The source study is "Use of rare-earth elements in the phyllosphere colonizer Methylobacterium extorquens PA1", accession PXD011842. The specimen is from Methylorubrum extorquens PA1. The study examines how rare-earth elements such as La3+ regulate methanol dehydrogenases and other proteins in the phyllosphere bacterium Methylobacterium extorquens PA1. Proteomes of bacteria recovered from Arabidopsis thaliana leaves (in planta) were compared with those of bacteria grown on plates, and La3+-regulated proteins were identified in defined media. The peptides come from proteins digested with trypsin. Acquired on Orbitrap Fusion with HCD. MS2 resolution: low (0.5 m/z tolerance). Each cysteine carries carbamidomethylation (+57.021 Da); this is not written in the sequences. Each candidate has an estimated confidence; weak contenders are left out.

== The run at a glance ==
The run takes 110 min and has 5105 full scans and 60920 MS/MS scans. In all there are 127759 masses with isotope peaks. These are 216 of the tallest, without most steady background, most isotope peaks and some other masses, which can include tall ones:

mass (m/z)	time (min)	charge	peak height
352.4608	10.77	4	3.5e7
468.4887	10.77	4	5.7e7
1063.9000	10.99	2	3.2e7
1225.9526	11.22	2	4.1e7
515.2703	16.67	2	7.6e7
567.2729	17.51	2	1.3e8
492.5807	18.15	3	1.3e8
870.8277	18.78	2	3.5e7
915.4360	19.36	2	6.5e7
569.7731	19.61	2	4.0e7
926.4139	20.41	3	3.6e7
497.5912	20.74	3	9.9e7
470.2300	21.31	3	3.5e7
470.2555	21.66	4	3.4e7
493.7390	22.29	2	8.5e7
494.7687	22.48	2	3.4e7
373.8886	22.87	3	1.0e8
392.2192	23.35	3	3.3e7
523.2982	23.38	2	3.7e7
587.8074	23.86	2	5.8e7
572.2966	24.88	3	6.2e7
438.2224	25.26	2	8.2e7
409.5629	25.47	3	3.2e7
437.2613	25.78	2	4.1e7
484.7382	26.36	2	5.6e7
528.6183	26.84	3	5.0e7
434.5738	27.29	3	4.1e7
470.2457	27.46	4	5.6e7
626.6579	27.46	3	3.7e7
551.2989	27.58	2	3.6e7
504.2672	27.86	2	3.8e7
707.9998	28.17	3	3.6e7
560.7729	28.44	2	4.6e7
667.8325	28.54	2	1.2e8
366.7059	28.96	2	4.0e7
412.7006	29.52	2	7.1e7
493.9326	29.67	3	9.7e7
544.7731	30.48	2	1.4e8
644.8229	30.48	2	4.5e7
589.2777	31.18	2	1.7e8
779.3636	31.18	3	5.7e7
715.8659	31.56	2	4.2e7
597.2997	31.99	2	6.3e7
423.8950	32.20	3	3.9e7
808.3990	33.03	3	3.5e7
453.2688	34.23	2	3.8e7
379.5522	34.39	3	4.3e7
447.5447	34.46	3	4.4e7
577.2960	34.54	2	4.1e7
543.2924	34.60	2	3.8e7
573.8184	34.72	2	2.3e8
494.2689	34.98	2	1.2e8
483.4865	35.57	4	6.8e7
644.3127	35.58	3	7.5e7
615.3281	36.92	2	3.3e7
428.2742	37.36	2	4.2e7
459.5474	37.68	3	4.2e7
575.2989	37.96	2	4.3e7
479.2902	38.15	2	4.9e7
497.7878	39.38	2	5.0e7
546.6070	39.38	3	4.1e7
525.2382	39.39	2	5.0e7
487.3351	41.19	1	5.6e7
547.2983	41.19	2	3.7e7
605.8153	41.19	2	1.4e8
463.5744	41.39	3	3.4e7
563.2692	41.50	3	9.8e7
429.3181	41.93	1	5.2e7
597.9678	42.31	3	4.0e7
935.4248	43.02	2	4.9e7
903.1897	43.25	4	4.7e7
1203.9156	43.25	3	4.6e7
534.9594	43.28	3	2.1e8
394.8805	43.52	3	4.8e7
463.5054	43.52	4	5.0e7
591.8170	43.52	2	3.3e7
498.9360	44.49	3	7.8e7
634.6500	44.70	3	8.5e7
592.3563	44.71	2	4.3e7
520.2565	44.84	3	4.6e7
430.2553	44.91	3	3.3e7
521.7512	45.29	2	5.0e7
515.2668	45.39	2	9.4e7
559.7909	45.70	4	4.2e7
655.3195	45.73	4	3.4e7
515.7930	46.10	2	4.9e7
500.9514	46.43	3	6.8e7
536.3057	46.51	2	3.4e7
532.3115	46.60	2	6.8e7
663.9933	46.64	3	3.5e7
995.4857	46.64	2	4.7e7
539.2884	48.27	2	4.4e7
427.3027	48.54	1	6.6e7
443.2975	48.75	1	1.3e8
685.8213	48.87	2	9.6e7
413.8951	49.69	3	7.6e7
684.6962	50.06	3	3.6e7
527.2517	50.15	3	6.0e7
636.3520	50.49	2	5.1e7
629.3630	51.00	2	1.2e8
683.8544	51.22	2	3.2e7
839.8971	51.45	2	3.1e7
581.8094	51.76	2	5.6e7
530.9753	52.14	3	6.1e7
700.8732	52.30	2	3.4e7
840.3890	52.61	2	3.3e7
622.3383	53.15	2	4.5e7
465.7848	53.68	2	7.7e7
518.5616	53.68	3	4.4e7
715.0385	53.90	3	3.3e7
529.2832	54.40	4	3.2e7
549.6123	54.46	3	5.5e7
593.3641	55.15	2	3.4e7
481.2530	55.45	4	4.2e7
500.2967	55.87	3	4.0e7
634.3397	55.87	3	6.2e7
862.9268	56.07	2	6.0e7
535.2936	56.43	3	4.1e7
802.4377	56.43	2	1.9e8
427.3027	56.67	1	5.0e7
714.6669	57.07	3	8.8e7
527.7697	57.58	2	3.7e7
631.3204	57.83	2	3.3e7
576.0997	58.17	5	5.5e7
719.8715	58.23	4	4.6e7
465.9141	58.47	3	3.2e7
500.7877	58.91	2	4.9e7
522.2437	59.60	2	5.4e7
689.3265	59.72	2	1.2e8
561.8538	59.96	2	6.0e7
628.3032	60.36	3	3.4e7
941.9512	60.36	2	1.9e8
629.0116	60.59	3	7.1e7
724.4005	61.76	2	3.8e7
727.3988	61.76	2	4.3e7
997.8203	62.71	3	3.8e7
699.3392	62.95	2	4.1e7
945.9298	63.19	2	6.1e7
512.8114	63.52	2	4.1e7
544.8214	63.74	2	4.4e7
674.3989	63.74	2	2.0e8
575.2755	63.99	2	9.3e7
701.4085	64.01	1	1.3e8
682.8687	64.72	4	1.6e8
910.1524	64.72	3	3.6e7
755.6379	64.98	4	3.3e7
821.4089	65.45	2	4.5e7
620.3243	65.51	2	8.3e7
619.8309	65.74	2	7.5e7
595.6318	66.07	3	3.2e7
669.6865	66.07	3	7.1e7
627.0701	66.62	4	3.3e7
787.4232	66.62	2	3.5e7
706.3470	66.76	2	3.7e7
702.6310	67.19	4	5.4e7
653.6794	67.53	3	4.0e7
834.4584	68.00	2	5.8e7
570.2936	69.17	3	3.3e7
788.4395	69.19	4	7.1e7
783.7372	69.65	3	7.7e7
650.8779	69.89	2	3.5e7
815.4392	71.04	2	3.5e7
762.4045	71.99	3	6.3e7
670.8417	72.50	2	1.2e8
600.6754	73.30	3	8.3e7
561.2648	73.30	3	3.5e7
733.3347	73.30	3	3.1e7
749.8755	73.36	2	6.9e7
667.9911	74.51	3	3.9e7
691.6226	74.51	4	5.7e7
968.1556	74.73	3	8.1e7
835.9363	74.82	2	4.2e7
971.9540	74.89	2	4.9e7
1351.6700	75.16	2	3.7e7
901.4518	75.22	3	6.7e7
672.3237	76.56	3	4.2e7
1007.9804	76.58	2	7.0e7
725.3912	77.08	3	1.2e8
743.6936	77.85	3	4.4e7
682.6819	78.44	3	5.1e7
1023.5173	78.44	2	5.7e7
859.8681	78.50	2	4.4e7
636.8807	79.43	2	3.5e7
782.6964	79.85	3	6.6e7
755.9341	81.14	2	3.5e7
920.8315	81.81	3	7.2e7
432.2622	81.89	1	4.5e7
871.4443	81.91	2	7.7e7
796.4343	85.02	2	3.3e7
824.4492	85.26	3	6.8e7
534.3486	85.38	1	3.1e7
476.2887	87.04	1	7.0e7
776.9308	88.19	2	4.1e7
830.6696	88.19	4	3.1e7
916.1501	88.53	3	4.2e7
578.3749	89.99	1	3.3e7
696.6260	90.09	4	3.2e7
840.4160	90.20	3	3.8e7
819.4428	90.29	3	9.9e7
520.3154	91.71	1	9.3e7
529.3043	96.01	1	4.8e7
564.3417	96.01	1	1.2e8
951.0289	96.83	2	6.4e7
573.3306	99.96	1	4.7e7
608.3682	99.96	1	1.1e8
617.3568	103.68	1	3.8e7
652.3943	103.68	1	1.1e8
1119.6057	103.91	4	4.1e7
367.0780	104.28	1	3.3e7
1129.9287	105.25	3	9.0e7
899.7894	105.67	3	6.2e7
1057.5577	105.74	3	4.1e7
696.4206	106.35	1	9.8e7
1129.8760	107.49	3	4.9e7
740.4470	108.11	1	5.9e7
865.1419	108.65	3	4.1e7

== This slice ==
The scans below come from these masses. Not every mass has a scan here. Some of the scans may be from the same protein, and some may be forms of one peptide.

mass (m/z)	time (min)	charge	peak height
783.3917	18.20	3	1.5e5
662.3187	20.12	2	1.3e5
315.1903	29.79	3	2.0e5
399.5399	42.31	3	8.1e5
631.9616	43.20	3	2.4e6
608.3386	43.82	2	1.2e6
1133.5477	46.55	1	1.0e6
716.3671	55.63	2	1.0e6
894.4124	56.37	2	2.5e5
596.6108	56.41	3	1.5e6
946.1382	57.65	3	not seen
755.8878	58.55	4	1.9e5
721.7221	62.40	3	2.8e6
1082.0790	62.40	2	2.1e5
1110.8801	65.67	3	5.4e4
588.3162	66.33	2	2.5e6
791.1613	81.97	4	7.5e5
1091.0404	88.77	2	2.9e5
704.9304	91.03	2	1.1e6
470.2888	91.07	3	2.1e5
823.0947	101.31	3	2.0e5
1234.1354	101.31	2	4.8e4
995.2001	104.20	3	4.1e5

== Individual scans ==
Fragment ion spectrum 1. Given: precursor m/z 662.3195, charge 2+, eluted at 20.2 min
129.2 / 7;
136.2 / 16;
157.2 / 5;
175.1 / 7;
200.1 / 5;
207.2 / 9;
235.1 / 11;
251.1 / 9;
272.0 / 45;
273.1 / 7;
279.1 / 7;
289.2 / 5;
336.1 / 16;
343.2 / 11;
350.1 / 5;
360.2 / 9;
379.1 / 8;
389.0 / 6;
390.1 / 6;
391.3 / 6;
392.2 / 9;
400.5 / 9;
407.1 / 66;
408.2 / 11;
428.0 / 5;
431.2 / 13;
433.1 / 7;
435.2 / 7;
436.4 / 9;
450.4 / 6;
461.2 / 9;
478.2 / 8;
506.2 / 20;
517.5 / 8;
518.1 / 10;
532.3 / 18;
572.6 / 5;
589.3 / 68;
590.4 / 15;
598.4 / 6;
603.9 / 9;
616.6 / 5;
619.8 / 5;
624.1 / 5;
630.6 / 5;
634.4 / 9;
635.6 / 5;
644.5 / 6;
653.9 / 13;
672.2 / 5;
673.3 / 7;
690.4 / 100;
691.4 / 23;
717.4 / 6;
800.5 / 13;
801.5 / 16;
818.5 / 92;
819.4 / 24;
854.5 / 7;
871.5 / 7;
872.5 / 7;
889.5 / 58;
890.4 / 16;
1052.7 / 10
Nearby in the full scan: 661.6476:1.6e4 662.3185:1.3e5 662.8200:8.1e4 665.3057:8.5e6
Peak annotations: 690.4 -> y7, 818.5 -> y8, 589.3 -> y6, 407.1 -> a4, 889.5 -> y9, 272.0 -> b3, 819.4 -> y8 isotope, 691.4 -> y7 isotope, 506.2 -> b5, 532.3 -> y5, 136.2 -> Y immonium, 890.4 -> y9 isotope, 801.5 -> y8-NH3, 590.4 -> y6 isotope, 431.2 -> y4, 343.2 -> y3-NH3, 634.4 -> b6, 436.4 -> y9-H2O++, 360.2 -> y3, 603.9 -> y12-H2O++, 478.2 -> a5, 435.2 -> b4, 129.2 -> a2, 175.1 -> y1, 871.5 -> y9-H2O, 673.3 -> y7-NH3, 717.4 -> b7-H2O, 635.6 -> b6 isotope
Best candidate: VGDYAQTGTANAR
Confidence in the match: 99%

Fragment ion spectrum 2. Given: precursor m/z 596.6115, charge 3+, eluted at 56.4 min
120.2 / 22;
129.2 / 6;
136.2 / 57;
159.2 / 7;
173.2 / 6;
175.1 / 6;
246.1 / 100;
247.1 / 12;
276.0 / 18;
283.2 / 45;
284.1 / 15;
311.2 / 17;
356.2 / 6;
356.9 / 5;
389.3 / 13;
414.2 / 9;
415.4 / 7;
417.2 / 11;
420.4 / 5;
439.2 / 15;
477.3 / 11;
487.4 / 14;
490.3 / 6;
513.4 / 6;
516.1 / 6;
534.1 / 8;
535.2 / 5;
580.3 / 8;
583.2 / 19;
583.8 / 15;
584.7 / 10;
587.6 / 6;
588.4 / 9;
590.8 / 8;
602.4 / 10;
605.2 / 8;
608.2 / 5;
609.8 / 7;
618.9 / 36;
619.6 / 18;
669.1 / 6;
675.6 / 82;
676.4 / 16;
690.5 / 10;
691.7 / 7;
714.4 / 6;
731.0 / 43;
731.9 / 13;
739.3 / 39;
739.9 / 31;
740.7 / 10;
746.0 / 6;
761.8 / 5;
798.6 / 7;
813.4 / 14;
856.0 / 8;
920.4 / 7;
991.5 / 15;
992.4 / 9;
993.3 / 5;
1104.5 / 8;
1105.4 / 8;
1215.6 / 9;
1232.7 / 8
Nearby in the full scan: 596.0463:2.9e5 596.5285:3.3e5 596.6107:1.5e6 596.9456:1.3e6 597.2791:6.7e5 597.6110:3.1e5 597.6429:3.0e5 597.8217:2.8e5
Peak annotations: 246.1 -> y2, 675.6 -> y11++, 136.2 -> Y immonium, 283.2 -> a2, 739.3 -> y12++, 618.9 -> y10++, 120.2 -> F immonium, 583.2 -> y9++ or b9-H2O++, 311.2 -> b2, 439.2 -> b3, 389.3 -> y9+++, 590.8 -> prec-H2O+++, 609.8 -> y10-H2O++, 175.1 -> y1, 490.3 -> y4, 714.4 -> b11++, 356.9 -> y8+++
Best candidate: YFQIAPCFRDEDAR
Confidence in the match: 99%

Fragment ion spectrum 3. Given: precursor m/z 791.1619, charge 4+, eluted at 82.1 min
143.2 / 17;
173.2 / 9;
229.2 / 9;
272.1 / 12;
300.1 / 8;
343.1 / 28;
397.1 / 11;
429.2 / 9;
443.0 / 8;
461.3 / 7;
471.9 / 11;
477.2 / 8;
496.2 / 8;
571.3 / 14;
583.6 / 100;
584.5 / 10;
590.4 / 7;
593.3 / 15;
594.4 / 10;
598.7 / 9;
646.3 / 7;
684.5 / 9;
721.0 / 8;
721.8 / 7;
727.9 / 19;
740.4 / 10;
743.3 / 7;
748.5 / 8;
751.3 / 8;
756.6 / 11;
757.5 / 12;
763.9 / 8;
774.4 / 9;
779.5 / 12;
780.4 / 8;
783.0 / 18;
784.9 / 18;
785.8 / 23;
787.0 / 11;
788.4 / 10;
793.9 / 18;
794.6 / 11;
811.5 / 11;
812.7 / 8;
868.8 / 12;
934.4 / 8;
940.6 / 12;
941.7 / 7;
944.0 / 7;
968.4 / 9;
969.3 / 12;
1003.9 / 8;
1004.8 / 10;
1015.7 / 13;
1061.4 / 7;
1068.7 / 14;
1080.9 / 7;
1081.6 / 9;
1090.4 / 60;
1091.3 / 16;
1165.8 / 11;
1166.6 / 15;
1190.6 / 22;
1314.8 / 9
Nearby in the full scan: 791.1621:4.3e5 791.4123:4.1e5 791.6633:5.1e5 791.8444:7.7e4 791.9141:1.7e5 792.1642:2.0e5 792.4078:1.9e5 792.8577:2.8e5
Peak annotations: 583.6 -> y11++, 1090.4 -> y21++, 343.1 -> b4, 793.9 -> y23+++, 143.2 -> b2, 593.3 -> y5, 571.3 -> b6, 1068.7 -> y10, 272.1 -> b3, 868.8 -> y16++, 811.5 -> y7, 794.6 -> y7-NH3, 1165.8 -> y11, 968.4 -> y18++, 229.2 -> y2-NH3, 684.5 -> b7, 1003.9 -> y19++, 496.2 -> y4
Best candidate: AAEAVEIVSIGDAAEIRDSVPGAEFAPHLAR
Confidence in the match: 99%

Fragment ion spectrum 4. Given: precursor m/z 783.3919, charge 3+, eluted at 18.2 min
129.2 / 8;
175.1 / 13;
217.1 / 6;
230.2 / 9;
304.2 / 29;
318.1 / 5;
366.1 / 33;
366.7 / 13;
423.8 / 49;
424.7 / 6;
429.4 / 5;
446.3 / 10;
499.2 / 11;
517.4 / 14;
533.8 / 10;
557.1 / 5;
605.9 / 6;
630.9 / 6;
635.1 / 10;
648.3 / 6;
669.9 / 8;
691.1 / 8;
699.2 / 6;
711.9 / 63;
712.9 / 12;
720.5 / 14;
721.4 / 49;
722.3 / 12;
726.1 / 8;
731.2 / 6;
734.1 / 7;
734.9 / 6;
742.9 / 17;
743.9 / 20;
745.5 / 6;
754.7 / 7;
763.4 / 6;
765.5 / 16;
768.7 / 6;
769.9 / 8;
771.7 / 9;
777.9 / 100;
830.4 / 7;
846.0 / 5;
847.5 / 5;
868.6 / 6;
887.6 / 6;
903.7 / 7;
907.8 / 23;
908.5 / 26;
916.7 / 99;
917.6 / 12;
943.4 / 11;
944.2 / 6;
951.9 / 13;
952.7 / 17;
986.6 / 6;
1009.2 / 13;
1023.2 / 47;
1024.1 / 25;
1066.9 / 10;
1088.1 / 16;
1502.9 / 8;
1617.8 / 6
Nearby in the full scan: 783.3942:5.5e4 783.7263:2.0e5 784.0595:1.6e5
Peak annotations: -
Best candidate: unassigned

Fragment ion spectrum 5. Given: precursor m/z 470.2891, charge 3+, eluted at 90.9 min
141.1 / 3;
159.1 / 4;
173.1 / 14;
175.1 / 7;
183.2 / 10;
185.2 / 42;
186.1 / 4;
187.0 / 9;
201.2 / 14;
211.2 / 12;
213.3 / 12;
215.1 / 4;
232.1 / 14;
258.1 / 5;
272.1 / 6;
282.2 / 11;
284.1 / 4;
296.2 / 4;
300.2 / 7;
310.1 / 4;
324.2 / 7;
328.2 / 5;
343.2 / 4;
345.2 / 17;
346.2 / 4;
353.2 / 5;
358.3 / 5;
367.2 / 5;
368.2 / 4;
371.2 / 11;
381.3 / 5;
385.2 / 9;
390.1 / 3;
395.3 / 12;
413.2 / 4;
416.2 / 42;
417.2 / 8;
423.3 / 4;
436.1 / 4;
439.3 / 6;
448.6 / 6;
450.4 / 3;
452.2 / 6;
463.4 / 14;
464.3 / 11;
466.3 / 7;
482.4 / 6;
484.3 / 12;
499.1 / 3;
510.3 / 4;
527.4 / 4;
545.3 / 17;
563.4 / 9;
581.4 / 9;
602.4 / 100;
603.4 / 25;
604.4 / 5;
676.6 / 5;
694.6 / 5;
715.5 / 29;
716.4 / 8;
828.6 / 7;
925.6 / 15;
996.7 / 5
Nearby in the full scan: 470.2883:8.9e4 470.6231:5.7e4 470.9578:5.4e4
Peak annotations: 602.4 -> y6, 416.2 -> y4, 185.2 -> a2, 715.5 -> y7, 603.4 -> y6 isotope, 545.3 -> y5, 345.2 -> y3, 925.6 -> y9, 463.4 -> y9++, 173.1 -> y3++, 232.1 -> y2, 213.3 -> b2, 395.3 -> b8-H2O++ or b4-H2O, 484.3 -> b5, 282.2 -> b3-H2O, 581.4 -> b6, 563.4 -> b6-H2O, 417.2 -> y4 isotope, 716.4 -> y7 isotope, 175.1 -> y1, 828.6 -> y8, 466.3 -> b5-H2O, 300.2 -> b3, 272.1 -> a3, 328.2 -> y3-NH3, 358.3 -> y7++, 694.6 -> b7, 996.7 -> y10, 413.2 -> b4, 215.1 -> y2-NH3, 527.4 -> y5-H2O
Best candidate: VISIAPLLGEAIGR
Confidence in the match: 99%

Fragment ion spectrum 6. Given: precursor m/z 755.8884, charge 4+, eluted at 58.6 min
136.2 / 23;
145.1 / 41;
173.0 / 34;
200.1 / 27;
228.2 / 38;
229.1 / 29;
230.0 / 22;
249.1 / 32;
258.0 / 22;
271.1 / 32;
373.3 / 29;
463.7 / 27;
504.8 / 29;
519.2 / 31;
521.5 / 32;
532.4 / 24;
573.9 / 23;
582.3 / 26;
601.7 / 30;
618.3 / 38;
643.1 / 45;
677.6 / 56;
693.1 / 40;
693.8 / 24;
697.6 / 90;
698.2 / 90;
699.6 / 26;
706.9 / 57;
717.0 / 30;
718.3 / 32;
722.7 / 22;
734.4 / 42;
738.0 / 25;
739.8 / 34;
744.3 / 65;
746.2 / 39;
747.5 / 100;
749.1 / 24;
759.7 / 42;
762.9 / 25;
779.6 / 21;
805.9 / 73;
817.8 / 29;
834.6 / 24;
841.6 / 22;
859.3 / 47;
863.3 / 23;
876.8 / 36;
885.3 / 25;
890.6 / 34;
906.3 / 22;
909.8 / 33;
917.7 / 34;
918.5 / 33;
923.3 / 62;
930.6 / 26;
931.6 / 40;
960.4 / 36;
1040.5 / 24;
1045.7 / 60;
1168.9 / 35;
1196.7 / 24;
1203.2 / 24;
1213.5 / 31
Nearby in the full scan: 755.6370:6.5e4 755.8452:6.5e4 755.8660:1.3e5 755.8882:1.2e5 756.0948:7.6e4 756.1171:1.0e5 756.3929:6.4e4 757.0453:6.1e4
Peak annotations: 859.3 -> b18++ or y15++, 145.1 -> a2, 960.4 -> y17++, 890.6 -> y8, 173.0 -> b2, 909.8 -> y16++, 717.0 -> b15++, 1040.5 -> y18++, 136.2 -> Y immonium, 722.7 -> y6
Best candidate: TAGDAAQAGVVCTTETPSLHYPAIIHRLA
Confidence in the match: 90%

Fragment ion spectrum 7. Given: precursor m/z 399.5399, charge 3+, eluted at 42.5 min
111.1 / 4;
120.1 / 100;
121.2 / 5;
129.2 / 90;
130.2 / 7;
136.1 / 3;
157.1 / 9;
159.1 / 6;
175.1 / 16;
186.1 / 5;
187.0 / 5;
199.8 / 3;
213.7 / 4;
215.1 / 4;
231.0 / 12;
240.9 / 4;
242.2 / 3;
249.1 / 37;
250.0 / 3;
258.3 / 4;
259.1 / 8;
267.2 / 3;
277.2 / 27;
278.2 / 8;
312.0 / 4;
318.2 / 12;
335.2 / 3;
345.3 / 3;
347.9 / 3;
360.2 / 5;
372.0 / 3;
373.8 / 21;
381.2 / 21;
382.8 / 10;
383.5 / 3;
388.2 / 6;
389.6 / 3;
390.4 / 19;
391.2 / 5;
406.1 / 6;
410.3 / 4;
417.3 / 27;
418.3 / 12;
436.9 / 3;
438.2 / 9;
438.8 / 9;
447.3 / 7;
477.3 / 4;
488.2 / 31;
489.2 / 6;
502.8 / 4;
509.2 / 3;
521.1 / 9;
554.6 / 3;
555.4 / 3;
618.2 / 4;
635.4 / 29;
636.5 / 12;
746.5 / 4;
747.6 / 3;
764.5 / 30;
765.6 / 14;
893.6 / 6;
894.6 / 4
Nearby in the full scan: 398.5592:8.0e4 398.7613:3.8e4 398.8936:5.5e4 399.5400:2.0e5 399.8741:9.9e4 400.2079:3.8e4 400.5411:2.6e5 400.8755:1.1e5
Peak annotations: 120.1 -> F immonium, 129.2 -> a2, 488.2 -> y5, 764.5 -> y7, 635.4 -> y6, 417.3 -> y4, 373.8 -> y7-H2O++, 175.1 -> y1, 765.6 -> y7 isotope, 318.2 -> y6++, 636.5 -> y6 isotope, 382.8 -> y7++, 438.8 -> b9-H2O++ or y8-NH3++, 157.1 -> b2, 438.2 -> y8-H2O++, 521.1 -> y9++, 447.3 -> y8++, 489.2 -> y5 isotope, 360.2 -> y3
Best candidate: GVFEEFAGGKR
Confidence in the match: 99%

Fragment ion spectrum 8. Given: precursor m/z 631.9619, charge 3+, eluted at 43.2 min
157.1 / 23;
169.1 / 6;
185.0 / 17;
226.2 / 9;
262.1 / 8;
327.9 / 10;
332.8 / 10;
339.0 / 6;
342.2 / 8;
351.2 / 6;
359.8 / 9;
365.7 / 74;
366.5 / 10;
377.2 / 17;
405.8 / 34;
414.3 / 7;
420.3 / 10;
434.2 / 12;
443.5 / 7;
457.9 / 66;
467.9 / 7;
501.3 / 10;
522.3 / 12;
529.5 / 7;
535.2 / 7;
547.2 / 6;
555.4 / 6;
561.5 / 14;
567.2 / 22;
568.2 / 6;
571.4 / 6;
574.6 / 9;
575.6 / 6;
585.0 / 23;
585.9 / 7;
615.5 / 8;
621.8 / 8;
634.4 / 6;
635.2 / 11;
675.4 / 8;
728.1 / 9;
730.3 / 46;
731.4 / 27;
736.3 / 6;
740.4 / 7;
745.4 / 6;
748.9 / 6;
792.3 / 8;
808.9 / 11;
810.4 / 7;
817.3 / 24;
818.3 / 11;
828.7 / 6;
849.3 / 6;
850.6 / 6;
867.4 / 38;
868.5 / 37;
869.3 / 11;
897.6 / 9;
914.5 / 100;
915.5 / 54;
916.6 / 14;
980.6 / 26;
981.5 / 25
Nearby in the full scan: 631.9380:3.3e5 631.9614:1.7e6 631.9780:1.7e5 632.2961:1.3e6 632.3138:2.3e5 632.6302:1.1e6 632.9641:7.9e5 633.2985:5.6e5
Peak annotations: 914.5 -> y8, 365.7 -> y6++, 457.9 -> y8++, 915.5 -> y8 isotope, 730.3 -> y6, 867.4 -> b9, 405.8 -> b8++, 731.4 -> y6 isotope, 980.6 -> b10, 817.3 -> y7, 157.1 -> y1-H2O, 585.0 -> b5, 567.2 -> b5-H2O, 377.2 -> b7++, 434.2 -> b9++, 818.3 -> y7 isotope, 792.3 -> b8-H2O, 810.4 -> b8, 585.9 -> b5 isotope, 571.4 -> y11++, 849.3 -> b9-H2O, 568.2 -> b5-H2O isotope
Best candidate: HDACTPAGGLPSPACNLR
Confidence in the match: 90%

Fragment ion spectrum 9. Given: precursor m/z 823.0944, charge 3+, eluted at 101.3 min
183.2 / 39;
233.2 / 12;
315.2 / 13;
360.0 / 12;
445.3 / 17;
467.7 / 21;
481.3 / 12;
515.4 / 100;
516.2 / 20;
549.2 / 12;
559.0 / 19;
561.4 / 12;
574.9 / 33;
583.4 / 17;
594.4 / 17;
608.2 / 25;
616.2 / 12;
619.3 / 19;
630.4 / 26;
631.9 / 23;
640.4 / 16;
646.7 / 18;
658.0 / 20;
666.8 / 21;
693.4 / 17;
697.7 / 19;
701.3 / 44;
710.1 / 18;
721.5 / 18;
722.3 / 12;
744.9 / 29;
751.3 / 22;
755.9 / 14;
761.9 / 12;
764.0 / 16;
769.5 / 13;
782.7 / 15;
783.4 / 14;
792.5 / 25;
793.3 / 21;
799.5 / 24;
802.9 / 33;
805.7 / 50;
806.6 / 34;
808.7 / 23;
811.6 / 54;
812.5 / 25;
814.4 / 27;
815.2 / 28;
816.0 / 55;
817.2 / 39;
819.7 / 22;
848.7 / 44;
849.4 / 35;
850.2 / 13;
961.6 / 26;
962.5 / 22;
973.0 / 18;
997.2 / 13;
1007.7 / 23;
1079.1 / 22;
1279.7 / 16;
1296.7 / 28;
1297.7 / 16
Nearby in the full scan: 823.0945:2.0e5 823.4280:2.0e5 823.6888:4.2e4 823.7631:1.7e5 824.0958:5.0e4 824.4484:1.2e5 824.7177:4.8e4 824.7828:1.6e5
Peak annotations: 515.4 -> y4, 701.3 -> y6, 848.7 -> y7, 1296.7 -> b14, 961.6 -> y8, 630.4 -> y5, 792.5 -> b9, 697.7 -> b15++, 721.5 -> b8, 1297.7 -> b14 isotope, 481.3 -> y8++
Best candidate: VPGLALGIATADCGPILFADPENR
Confidence in the match: 90%

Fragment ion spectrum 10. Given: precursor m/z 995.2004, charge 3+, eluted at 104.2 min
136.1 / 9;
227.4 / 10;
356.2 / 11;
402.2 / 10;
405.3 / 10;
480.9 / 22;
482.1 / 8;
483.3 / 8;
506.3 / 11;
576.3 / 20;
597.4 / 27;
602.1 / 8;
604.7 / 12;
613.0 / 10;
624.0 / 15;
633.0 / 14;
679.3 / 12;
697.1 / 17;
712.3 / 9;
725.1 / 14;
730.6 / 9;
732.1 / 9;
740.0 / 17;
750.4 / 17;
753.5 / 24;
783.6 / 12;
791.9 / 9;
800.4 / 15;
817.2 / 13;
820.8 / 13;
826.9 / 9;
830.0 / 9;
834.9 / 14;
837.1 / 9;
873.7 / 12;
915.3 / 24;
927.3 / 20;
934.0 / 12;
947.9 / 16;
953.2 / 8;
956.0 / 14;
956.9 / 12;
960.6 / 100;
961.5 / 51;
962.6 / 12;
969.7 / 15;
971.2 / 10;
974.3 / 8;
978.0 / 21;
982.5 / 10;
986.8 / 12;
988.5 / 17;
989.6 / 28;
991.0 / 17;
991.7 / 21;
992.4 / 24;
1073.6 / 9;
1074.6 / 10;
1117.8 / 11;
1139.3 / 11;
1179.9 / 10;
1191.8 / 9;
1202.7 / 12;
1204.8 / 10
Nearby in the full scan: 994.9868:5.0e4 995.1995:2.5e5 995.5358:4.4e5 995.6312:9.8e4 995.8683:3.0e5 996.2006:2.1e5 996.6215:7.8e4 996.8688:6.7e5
Peak annotations: 960.6 -> y17++ or y8, 989.6 -> prec-H2O+++, 597.4 -> b12++, 753.5 -> b16++, 480.9 -> y8++, 740.0 -> y12++, 750.4 -> y6, 956.0 -> b19++, 725.1 -> b15++, 633.0 -> b13++, 834.9 -> b17++, 679.3 -> y5, 783.6 -> b8, 1202.7 -> y10, 1117.8 -> b22++, 405.3 -> y3, 1073.6 -> y9, 136.1 -> Y immonium
Best candidate: IIAGNASRPLAEAIAGYLELPLANCMVR
Confidence in the match: 90%

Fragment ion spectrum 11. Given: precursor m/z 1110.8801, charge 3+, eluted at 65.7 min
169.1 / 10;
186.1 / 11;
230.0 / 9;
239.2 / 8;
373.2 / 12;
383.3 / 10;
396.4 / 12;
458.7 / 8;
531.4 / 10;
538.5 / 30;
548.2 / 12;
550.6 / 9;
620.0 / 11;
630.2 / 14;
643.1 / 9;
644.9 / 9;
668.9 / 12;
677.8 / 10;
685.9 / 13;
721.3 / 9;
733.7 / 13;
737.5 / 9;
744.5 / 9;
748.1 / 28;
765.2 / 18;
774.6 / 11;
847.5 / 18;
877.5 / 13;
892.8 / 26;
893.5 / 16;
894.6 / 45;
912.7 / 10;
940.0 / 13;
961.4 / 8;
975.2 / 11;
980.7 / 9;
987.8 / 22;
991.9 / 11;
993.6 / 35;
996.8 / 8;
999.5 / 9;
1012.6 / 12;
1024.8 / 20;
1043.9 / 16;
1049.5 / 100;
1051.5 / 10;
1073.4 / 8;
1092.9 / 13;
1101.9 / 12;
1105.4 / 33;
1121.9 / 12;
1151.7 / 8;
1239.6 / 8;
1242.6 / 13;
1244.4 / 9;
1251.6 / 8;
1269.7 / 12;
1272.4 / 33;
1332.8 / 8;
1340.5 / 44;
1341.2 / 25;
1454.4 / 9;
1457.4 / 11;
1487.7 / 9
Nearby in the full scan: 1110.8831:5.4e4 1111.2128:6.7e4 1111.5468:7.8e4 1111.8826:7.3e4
Peak annotations: 1049.5 -> y30+++, 1340.5 -> y25++, 993.6 -> y28+++, 1272.4 -> y24++, 538.5 -> b6 or y10++, 847.5 -> y8, 1242.6 -> b24++, 940.0 -> y18++, 548.2 -> y5, 1269.7 -> y12, 186.1 -> b2, 169.1 -> b2-NH3, 531.4 -> y5-NH3, 996.8 -> y19++, 1251.6 -> y12-H2O, 239.2 -> y4++
Best candidate: GQPAALIHGNYCGLGNNAPRPPIDALDAACAR
Confidence in the match: 90%

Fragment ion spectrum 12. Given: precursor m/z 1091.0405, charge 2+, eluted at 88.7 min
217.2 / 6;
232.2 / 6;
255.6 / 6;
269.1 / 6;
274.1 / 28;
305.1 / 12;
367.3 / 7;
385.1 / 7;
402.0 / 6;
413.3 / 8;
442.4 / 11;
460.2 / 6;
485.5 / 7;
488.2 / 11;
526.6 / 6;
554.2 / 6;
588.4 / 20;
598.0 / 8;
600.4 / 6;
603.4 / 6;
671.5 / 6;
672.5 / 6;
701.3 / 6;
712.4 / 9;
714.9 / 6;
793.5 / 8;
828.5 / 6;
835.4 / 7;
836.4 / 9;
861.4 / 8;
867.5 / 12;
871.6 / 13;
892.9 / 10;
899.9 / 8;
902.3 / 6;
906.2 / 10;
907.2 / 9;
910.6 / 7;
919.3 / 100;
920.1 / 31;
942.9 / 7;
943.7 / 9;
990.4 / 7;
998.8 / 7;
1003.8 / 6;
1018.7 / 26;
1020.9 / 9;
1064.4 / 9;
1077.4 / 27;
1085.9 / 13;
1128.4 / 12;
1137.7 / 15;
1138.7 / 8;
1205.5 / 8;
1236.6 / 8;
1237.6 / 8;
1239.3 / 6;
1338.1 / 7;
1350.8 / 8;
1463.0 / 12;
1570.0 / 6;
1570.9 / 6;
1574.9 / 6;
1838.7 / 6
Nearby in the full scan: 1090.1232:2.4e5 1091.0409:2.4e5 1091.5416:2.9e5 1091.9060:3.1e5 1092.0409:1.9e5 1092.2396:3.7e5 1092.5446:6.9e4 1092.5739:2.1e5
Peak annotations: 919.3 -> y18++, 274.1 -> b3, 1137.7 -> y11, 305.1 -> y3, 442.4 -> b5, 861.4 -> y9, 1236.6 -> y12, 1138.7 -> y11 isotope, 1237.6 -> y12 isotope, 990.4 -> y10, 217.2 -> b2, 603.4 -> y7
Best candidate: SEGAPGLGYIVFEEEGGALTGK
Confidence in the match: 99%

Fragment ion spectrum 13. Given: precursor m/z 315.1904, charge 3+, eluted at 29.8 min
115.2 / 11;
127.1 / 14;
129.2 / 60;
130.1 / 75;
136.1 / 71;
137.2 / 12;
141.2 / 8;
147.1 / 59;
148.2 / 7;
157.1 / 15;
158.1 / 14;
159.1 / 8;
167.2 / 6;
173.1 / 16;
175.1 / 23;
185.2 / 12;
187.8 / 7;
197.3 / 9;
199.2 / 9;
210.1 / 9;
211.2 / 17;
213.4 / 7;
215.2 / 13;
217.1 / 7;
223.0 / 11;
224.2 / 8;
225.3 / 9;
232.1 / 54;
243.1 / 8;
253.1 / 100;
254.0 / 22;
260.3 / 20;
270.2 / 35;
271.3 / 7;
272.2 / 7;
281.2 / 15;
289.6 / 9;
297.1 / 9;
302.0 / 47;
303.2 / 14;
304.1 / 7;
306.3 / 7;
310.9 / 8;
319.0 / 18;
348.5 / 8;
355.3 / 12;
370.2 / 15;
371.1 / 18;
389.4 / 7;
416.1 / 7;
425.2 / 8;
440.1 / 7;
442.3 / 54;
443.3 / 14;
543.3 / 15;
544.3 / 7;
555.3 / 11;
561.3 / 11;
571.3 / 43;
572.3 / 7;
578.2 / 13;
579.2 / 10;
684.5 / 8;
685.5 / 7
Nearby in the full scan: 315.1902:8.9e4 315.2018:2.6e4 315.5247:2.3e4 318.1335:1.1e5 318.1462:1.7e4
Peak annotations: 253.1 -> y4++ or b2-NH3, 136.1 -> b2++, 129.2 -> y1-H2O, 147.1 -> y1, 270.2 -> b2, 260.3 -> y2, 281.2 -> y5++, 355.3 -> a3, 555.3 -> b5, 561.3 -> y5, 684.5 -> b6, 389.4 -> y3
Best candidate: IRIGDELK
Confidence in the match: 99%

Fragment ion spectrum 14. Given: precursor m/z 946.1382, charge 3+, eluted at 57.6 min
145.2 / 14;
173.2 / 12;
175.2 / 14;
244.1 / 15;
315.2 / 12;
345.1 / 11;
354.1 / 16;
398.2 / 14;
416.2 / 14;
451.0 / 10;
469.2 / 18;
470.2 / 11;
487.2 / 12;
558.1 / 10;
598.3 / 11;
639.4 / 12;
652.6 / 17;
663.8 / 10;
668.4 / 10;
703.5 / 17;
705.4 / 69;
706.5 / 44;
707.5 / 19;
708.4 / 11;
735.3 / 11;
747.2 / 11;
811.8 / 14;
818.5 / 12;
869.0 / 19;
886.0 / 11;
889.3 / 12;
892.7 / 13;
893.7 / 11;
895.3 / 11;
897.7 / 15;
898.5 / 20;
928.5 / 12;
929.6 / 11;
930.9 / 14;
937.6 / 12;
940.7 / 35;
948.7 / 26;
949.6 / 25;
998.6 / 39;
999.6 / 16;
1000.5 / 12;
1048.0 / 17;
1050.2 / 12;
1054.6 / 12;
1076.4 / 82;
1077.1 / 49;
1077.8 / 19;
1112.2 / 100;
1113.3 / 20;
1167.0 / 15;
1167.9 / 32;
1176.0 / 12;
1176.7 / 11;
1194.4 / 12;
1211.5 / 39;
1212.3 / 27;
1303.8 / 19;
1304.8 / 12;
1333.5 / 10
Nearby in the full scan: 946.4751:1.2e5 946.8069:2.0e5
Peak annotations: 1076.4 -> y19++, 1211.5 -> y22++, 948.7 -> y16++, 1303.8 -> y11, 469.2 -> b6-H2O, 1048.0 -> y18++, 652.6 -> b14++ or y11++, 416.2 -> b5, 175.2 -> y1, 145.2 -> a2, 398.2 -> b5-H2O, 1304.8 -> y11 isotope, 173.2 -> b2, 487.2 -> b6, 1176.0 -> y21++, 345.1 -> b4, 598.3 -> b7-NH3, 668.4 -> b8-H2O
Best candidate: TAGDAAQAGVVCTTETPSLHYPAIIHR
Confidence in the match: 90%

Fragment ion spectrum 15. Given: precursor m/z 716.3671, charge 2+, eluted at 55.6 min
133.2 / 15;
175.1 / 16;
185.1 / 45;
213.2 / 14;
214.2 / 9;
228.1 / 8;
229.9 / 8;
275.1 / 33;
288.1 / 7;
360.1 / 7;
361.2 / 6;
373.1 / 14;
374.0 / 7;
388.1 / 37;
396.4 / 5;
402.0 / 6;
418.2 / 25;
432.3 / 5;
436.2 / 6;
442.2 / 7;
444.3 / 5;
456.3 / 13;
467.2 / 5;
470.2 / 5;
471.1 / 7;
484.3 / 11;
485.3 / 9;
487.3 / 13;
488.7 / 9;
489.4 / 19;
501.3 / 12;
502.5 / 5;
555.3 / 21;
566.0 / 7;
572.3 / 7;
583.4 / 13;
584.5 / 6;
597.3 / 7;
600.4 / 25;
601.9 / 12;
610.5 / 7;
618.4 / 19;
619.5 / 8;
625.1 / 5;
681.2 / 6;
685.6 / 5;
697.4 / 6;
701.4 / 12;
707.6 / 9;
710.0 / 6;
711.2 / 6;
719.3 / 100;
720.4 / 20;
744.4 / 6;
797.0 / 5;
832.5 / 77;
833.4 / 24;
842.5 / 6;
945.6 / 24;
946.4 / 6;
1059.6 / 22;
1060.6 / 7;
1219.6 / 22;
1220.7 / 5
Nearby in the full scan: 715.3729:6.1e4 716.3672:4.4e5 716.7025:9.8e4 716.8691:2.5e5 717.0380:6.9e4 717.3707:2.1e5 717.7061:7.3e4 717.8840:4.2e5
Peak annotations: 719.3 -> y7, 832.5 -> y8, 185.1 -> a2, 418.2 -> y4, 600.4 -> b5, 833.4 -> y8 isotope, 945.6 -> y9, 1219.6 -> y11, 1059.6 -> y10, 720.4 -> y7 isotope, 618.4 -> y6, 489.4 -> y5, 175.1 -> y1, 373.1 -> b3, 213.2 -> b2, 583.4 -> b5-NH3, 487.3 -> b4, 701.4 -> y7-H2O, 707.6 -> prec-H2O++, 619.5 -> y6 isotope, 572.3 -> a5, 610.5 -> y11++, 360.1 -> y7++, 1060.6 -> y10 isotope, 584.5 -> b5-NH3 isotope, 946.4 -> y9 isotope, 1220.7 -> y11 isotope, 470.2 -> b4-NH3
Best candidate: LVCNLITEAGADR
Confidence in the match: 99%

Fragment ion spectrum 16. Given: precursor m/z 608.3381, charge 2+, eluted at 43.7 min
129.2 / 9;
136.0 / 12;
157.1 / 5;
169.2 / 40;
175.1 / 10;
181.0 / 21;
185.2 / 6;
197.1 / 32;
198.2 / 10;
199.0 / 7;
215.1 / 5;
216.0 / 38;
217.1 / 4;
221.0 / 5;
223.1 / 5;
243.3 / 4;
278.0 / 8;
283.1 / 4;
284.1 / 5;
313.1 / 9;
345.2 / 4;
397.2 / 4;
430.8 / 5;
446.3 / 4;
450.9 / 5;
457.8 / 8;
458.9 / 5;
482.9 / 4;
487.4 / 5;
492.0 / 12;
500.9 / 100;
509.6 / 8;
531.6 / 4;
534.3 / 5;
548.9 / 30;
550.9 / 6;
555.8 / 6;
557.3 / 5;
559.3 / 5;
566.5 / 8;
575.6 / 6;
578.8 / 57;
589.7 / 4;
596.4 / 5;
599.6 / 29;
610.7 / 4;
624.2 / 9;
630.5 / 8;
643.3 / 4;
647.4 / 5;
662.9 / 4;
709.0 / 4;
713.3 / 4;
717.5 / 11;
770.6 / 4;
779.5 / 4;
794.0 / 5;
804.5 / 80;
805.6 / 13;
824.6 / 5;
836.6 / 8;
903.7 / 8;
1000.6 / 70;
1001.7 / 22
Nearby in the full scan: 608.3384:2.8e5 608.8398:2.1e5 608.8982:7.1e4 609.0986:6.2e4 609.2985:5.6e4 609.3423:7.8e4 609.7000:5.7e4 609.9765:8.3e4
Peak annotations: 500.9 -> y10++, 804.5 -> y8, 1000.6 -> y10, 216.0 -> b2, 599.6 -> prec-H2O++, 1001.7 -> y10 isotope, 805.6 -> y8 isotope, 492.0 -> y10-H2O++, 717.5 -> y7, 175.1 -> y1, 313.1 -> b3, 630.5 -> y6, 903.7 -> y9, 559.3 -> y5, 157.1 -> y1-H2O, 446.3 -> y4, 345.2 -> y3
Best candidate: SQPVSSALTGIR
Confidence in the match: 99%

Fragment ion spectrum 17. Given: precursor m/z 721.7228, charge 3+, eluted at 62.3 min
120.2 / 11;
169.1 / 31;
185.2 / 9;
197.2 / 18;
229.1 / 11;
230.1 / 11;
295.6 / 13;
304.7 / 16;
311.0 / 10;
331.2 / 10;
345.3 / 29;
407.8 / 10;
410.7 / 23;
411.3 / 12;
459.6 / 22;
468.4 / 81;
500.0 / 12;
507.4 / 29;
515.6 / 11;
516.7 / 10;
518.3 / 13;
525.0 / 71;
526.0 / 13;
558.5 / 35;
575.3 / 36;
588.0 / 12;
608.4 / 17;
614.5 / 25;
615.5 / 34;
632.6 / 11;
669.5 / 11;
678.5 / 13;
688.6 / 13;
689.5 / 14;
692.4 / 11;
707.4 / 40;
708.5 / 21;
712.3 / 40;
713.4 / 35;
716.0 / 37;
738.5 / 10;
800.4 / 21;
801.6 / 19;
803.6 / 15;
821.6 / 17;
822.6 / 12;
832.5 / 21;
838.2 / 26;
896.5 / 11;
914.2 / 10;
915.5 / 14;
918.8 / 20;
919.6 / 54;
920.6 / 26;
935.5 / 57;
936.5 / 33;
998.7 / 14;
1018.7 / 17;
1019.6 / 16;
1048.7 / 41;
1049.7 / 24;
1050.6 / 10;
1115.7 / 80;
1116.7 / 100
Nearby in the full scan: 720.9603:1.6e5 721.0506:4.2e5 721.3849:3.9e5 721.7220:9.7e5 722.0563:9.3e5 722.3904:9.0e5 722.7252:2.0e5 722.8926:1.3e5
Peak annotations: 468.4 -> b9++, 1115.7 -> y11, 525.0 -> b10++, 935.5 -> b9, 919.6 -> y9, 1048.7 -> b10, 707.4 -> b7, 716.0 -> prec-H2O+++, 575.3 -> y5, 558.5 -> y11++, 936.5 -> b9 isotope, 507.4 -> b5, 920.6 -> y9 isotope, 1049.7 -> b10 isotope, 708.5 -> b7 isotope, 832.5 -> y8, 608.4 -> b6, 821.6 -> b8, 1018.7 -> y10, 304.7 -> b6++, 803.6 -> b8-H2O, 689.5 -> b7-H2O, 518.3 -> y4, 688.6 -> y6, 411.3 -> b8++, 738.5 -> b15++
Best candidate: HGVNVTVNNLPVSGSIGETLR
Confidence in the match: 99%

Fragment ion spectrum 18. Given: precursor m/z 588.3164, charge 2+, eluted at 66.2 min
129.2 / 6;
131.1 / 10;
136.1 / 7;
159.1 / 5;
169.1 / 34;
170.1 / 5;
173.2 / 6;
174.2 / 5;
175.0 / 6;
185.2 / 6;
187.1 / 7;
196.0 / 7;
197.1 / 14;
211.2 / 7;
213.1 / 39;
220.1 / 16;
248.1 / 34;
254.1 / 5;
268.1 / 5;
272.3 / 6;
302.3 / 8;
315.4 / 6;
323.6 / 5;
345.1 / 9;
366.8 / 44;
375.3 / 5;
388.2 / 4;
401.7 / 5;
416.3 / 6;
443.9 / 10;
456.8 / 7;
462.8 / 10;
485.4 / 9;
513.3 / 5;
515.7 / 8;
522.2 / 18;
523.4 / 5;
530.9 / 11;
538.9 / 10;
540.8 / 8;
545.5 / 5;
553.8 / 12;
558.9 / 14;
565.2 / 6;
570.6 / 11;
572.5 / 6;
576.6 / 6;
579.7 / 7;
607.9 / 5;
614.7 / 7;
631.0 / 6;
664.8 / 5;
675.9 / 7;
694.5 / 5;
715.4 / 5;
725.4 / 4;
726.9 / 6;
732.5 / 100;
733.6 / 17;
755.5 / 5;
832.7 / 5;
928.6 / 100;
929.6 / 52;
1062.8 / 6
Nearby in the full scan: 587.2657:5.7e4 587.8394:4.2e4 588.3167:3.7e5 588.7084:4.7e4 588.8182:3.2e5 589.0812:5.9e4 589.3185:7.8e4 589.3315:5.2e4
Peak annotations: 732.5 -> y6, 928.6 -> y8, 929.6 -> y8 isotope, 366.8 -> y6++, 248.1 -> b2, 522.2 -> y4, 733.6 -> y6 isotope, 220.1 -> a2, 443.9 -> b4, 345.1 -> b3, 175.0 -> y1, 715.4 -> y6-NH3, 523.4 -> y4 isotope, 375.3 -> y3
Best candidate: SCPVPLFLSR
Confidence in the match: 99%

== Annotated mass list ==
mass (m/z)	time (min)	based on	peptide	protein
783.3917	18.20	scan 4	unlabelled	-
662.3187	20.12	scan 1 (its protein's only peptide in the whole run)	VGDYAQTGTANAR	Putative efflux pump component (A0A2N9AI69) (rests on one peptide)
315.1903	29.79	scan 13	IRIGDELK	aspS
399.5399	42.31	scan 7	GVFEEFAGGKR	aspS
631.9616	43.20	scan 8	HDACTPAGGLPSPACNLR	Phospholipase A2 domain-containing protein (A0AAX3WFE0)
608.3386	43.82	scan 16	SQPVSSALTGIR	Universal stress protein (A0AAX3WAQ6)
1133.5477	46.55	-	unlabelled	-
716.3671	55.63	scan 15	LVCNLITEAGADR	prs
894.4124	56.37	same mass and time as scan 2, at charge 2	YFQIAPCFRDEDAR	aspS
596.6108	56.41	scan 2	YFQIAPCFRDEDAR	aspS
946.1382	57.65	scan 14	TAGDAAQAGVVCTTETPSLHYPAIIHR	Universal stress protein (A0AAX3WAQ6)
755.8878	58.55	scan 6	TAGDAAQAGVVCTTETPSLHYPAIIHRLA	Universal stress protein (A0AAX3WAQ6)
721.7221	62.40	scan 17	HGVNVTVNNLPVSGSIGETLR	Universal stress protein (A0AAX3WAQ6)
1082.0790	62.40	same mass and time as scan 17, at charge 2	HGVNVTVNNLPVSGSIGETLR	Universal stress protein (A0AAX3WAQ6)
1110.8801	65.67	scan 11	GQPAALIHGNYCGLGNNAPRPPIDALDAACAR	Phospholipase A2 domain-containing protein (A0AAX3WFE0)
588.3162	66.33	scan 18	SCPVPLFLSR	Universal stress protein (A0AAX3WAQ6)
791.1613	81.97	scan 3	AAEAVEIVSIGDAAEIRDSVPGAEFAPHLAR	Universal stress protein (A0AAX3WAQ6)
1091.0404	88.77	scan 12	SEGAPGLGYIVFEEEGGALTGK	aspS
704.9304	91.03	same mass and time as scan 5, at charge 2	VISIAPLLGEAIGR	prs
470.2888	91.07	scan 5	VISIAPLLGEAIGR	prs
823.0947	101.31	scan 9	VPGLALGIATADCGPILFADPENR	Purine nucleoside phosphorylase (A0A1S1NL50)
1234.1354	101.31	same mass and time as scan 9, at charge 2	VPGLALGIATADCGPILFADPENR	Purine nucleoside phosphorylase (A0A1S1NL50)
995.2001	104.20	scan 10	IIAGNASRPLAEAIAGYLELPLANCMVR	prs

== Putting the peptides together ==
- Scans 2, 7, 12 and 13: 4 peptides of Aspartate--tRNA(Asp/Asn) ligase (aspS, B7KN33, Methylorubrum extorquens). These scans cover residues 213-226, 259-269, 351-372 and 418-425 of its 604 residues.
- Scans 3, 6, 14, 16, 17 and 18: 6 peptides of Universal stress protein (KEC54_19280, A0AAX3WAQ6, Methylorubrum extorquens). These scans cover residues 2-13, 88-116, 190-241 and 277-286 of its 286 residues.
- Scans 5, 10 and 15: 3 peptides of Ribose-phosphate pyrophosphokinase (prs, A0A1S1P580, Methylorubrum extorquens). These scans cover residues 7-34, 112-124 and 289-302 of its 314 residues.
- Scans 8 and 11: 2 peptides of Phospholipase A2 domain-containing protein (KEC54_00230, A0AAX3WFE0, Methylorubrum extorquens). These scans cover residues 28-77 of its 143 residues.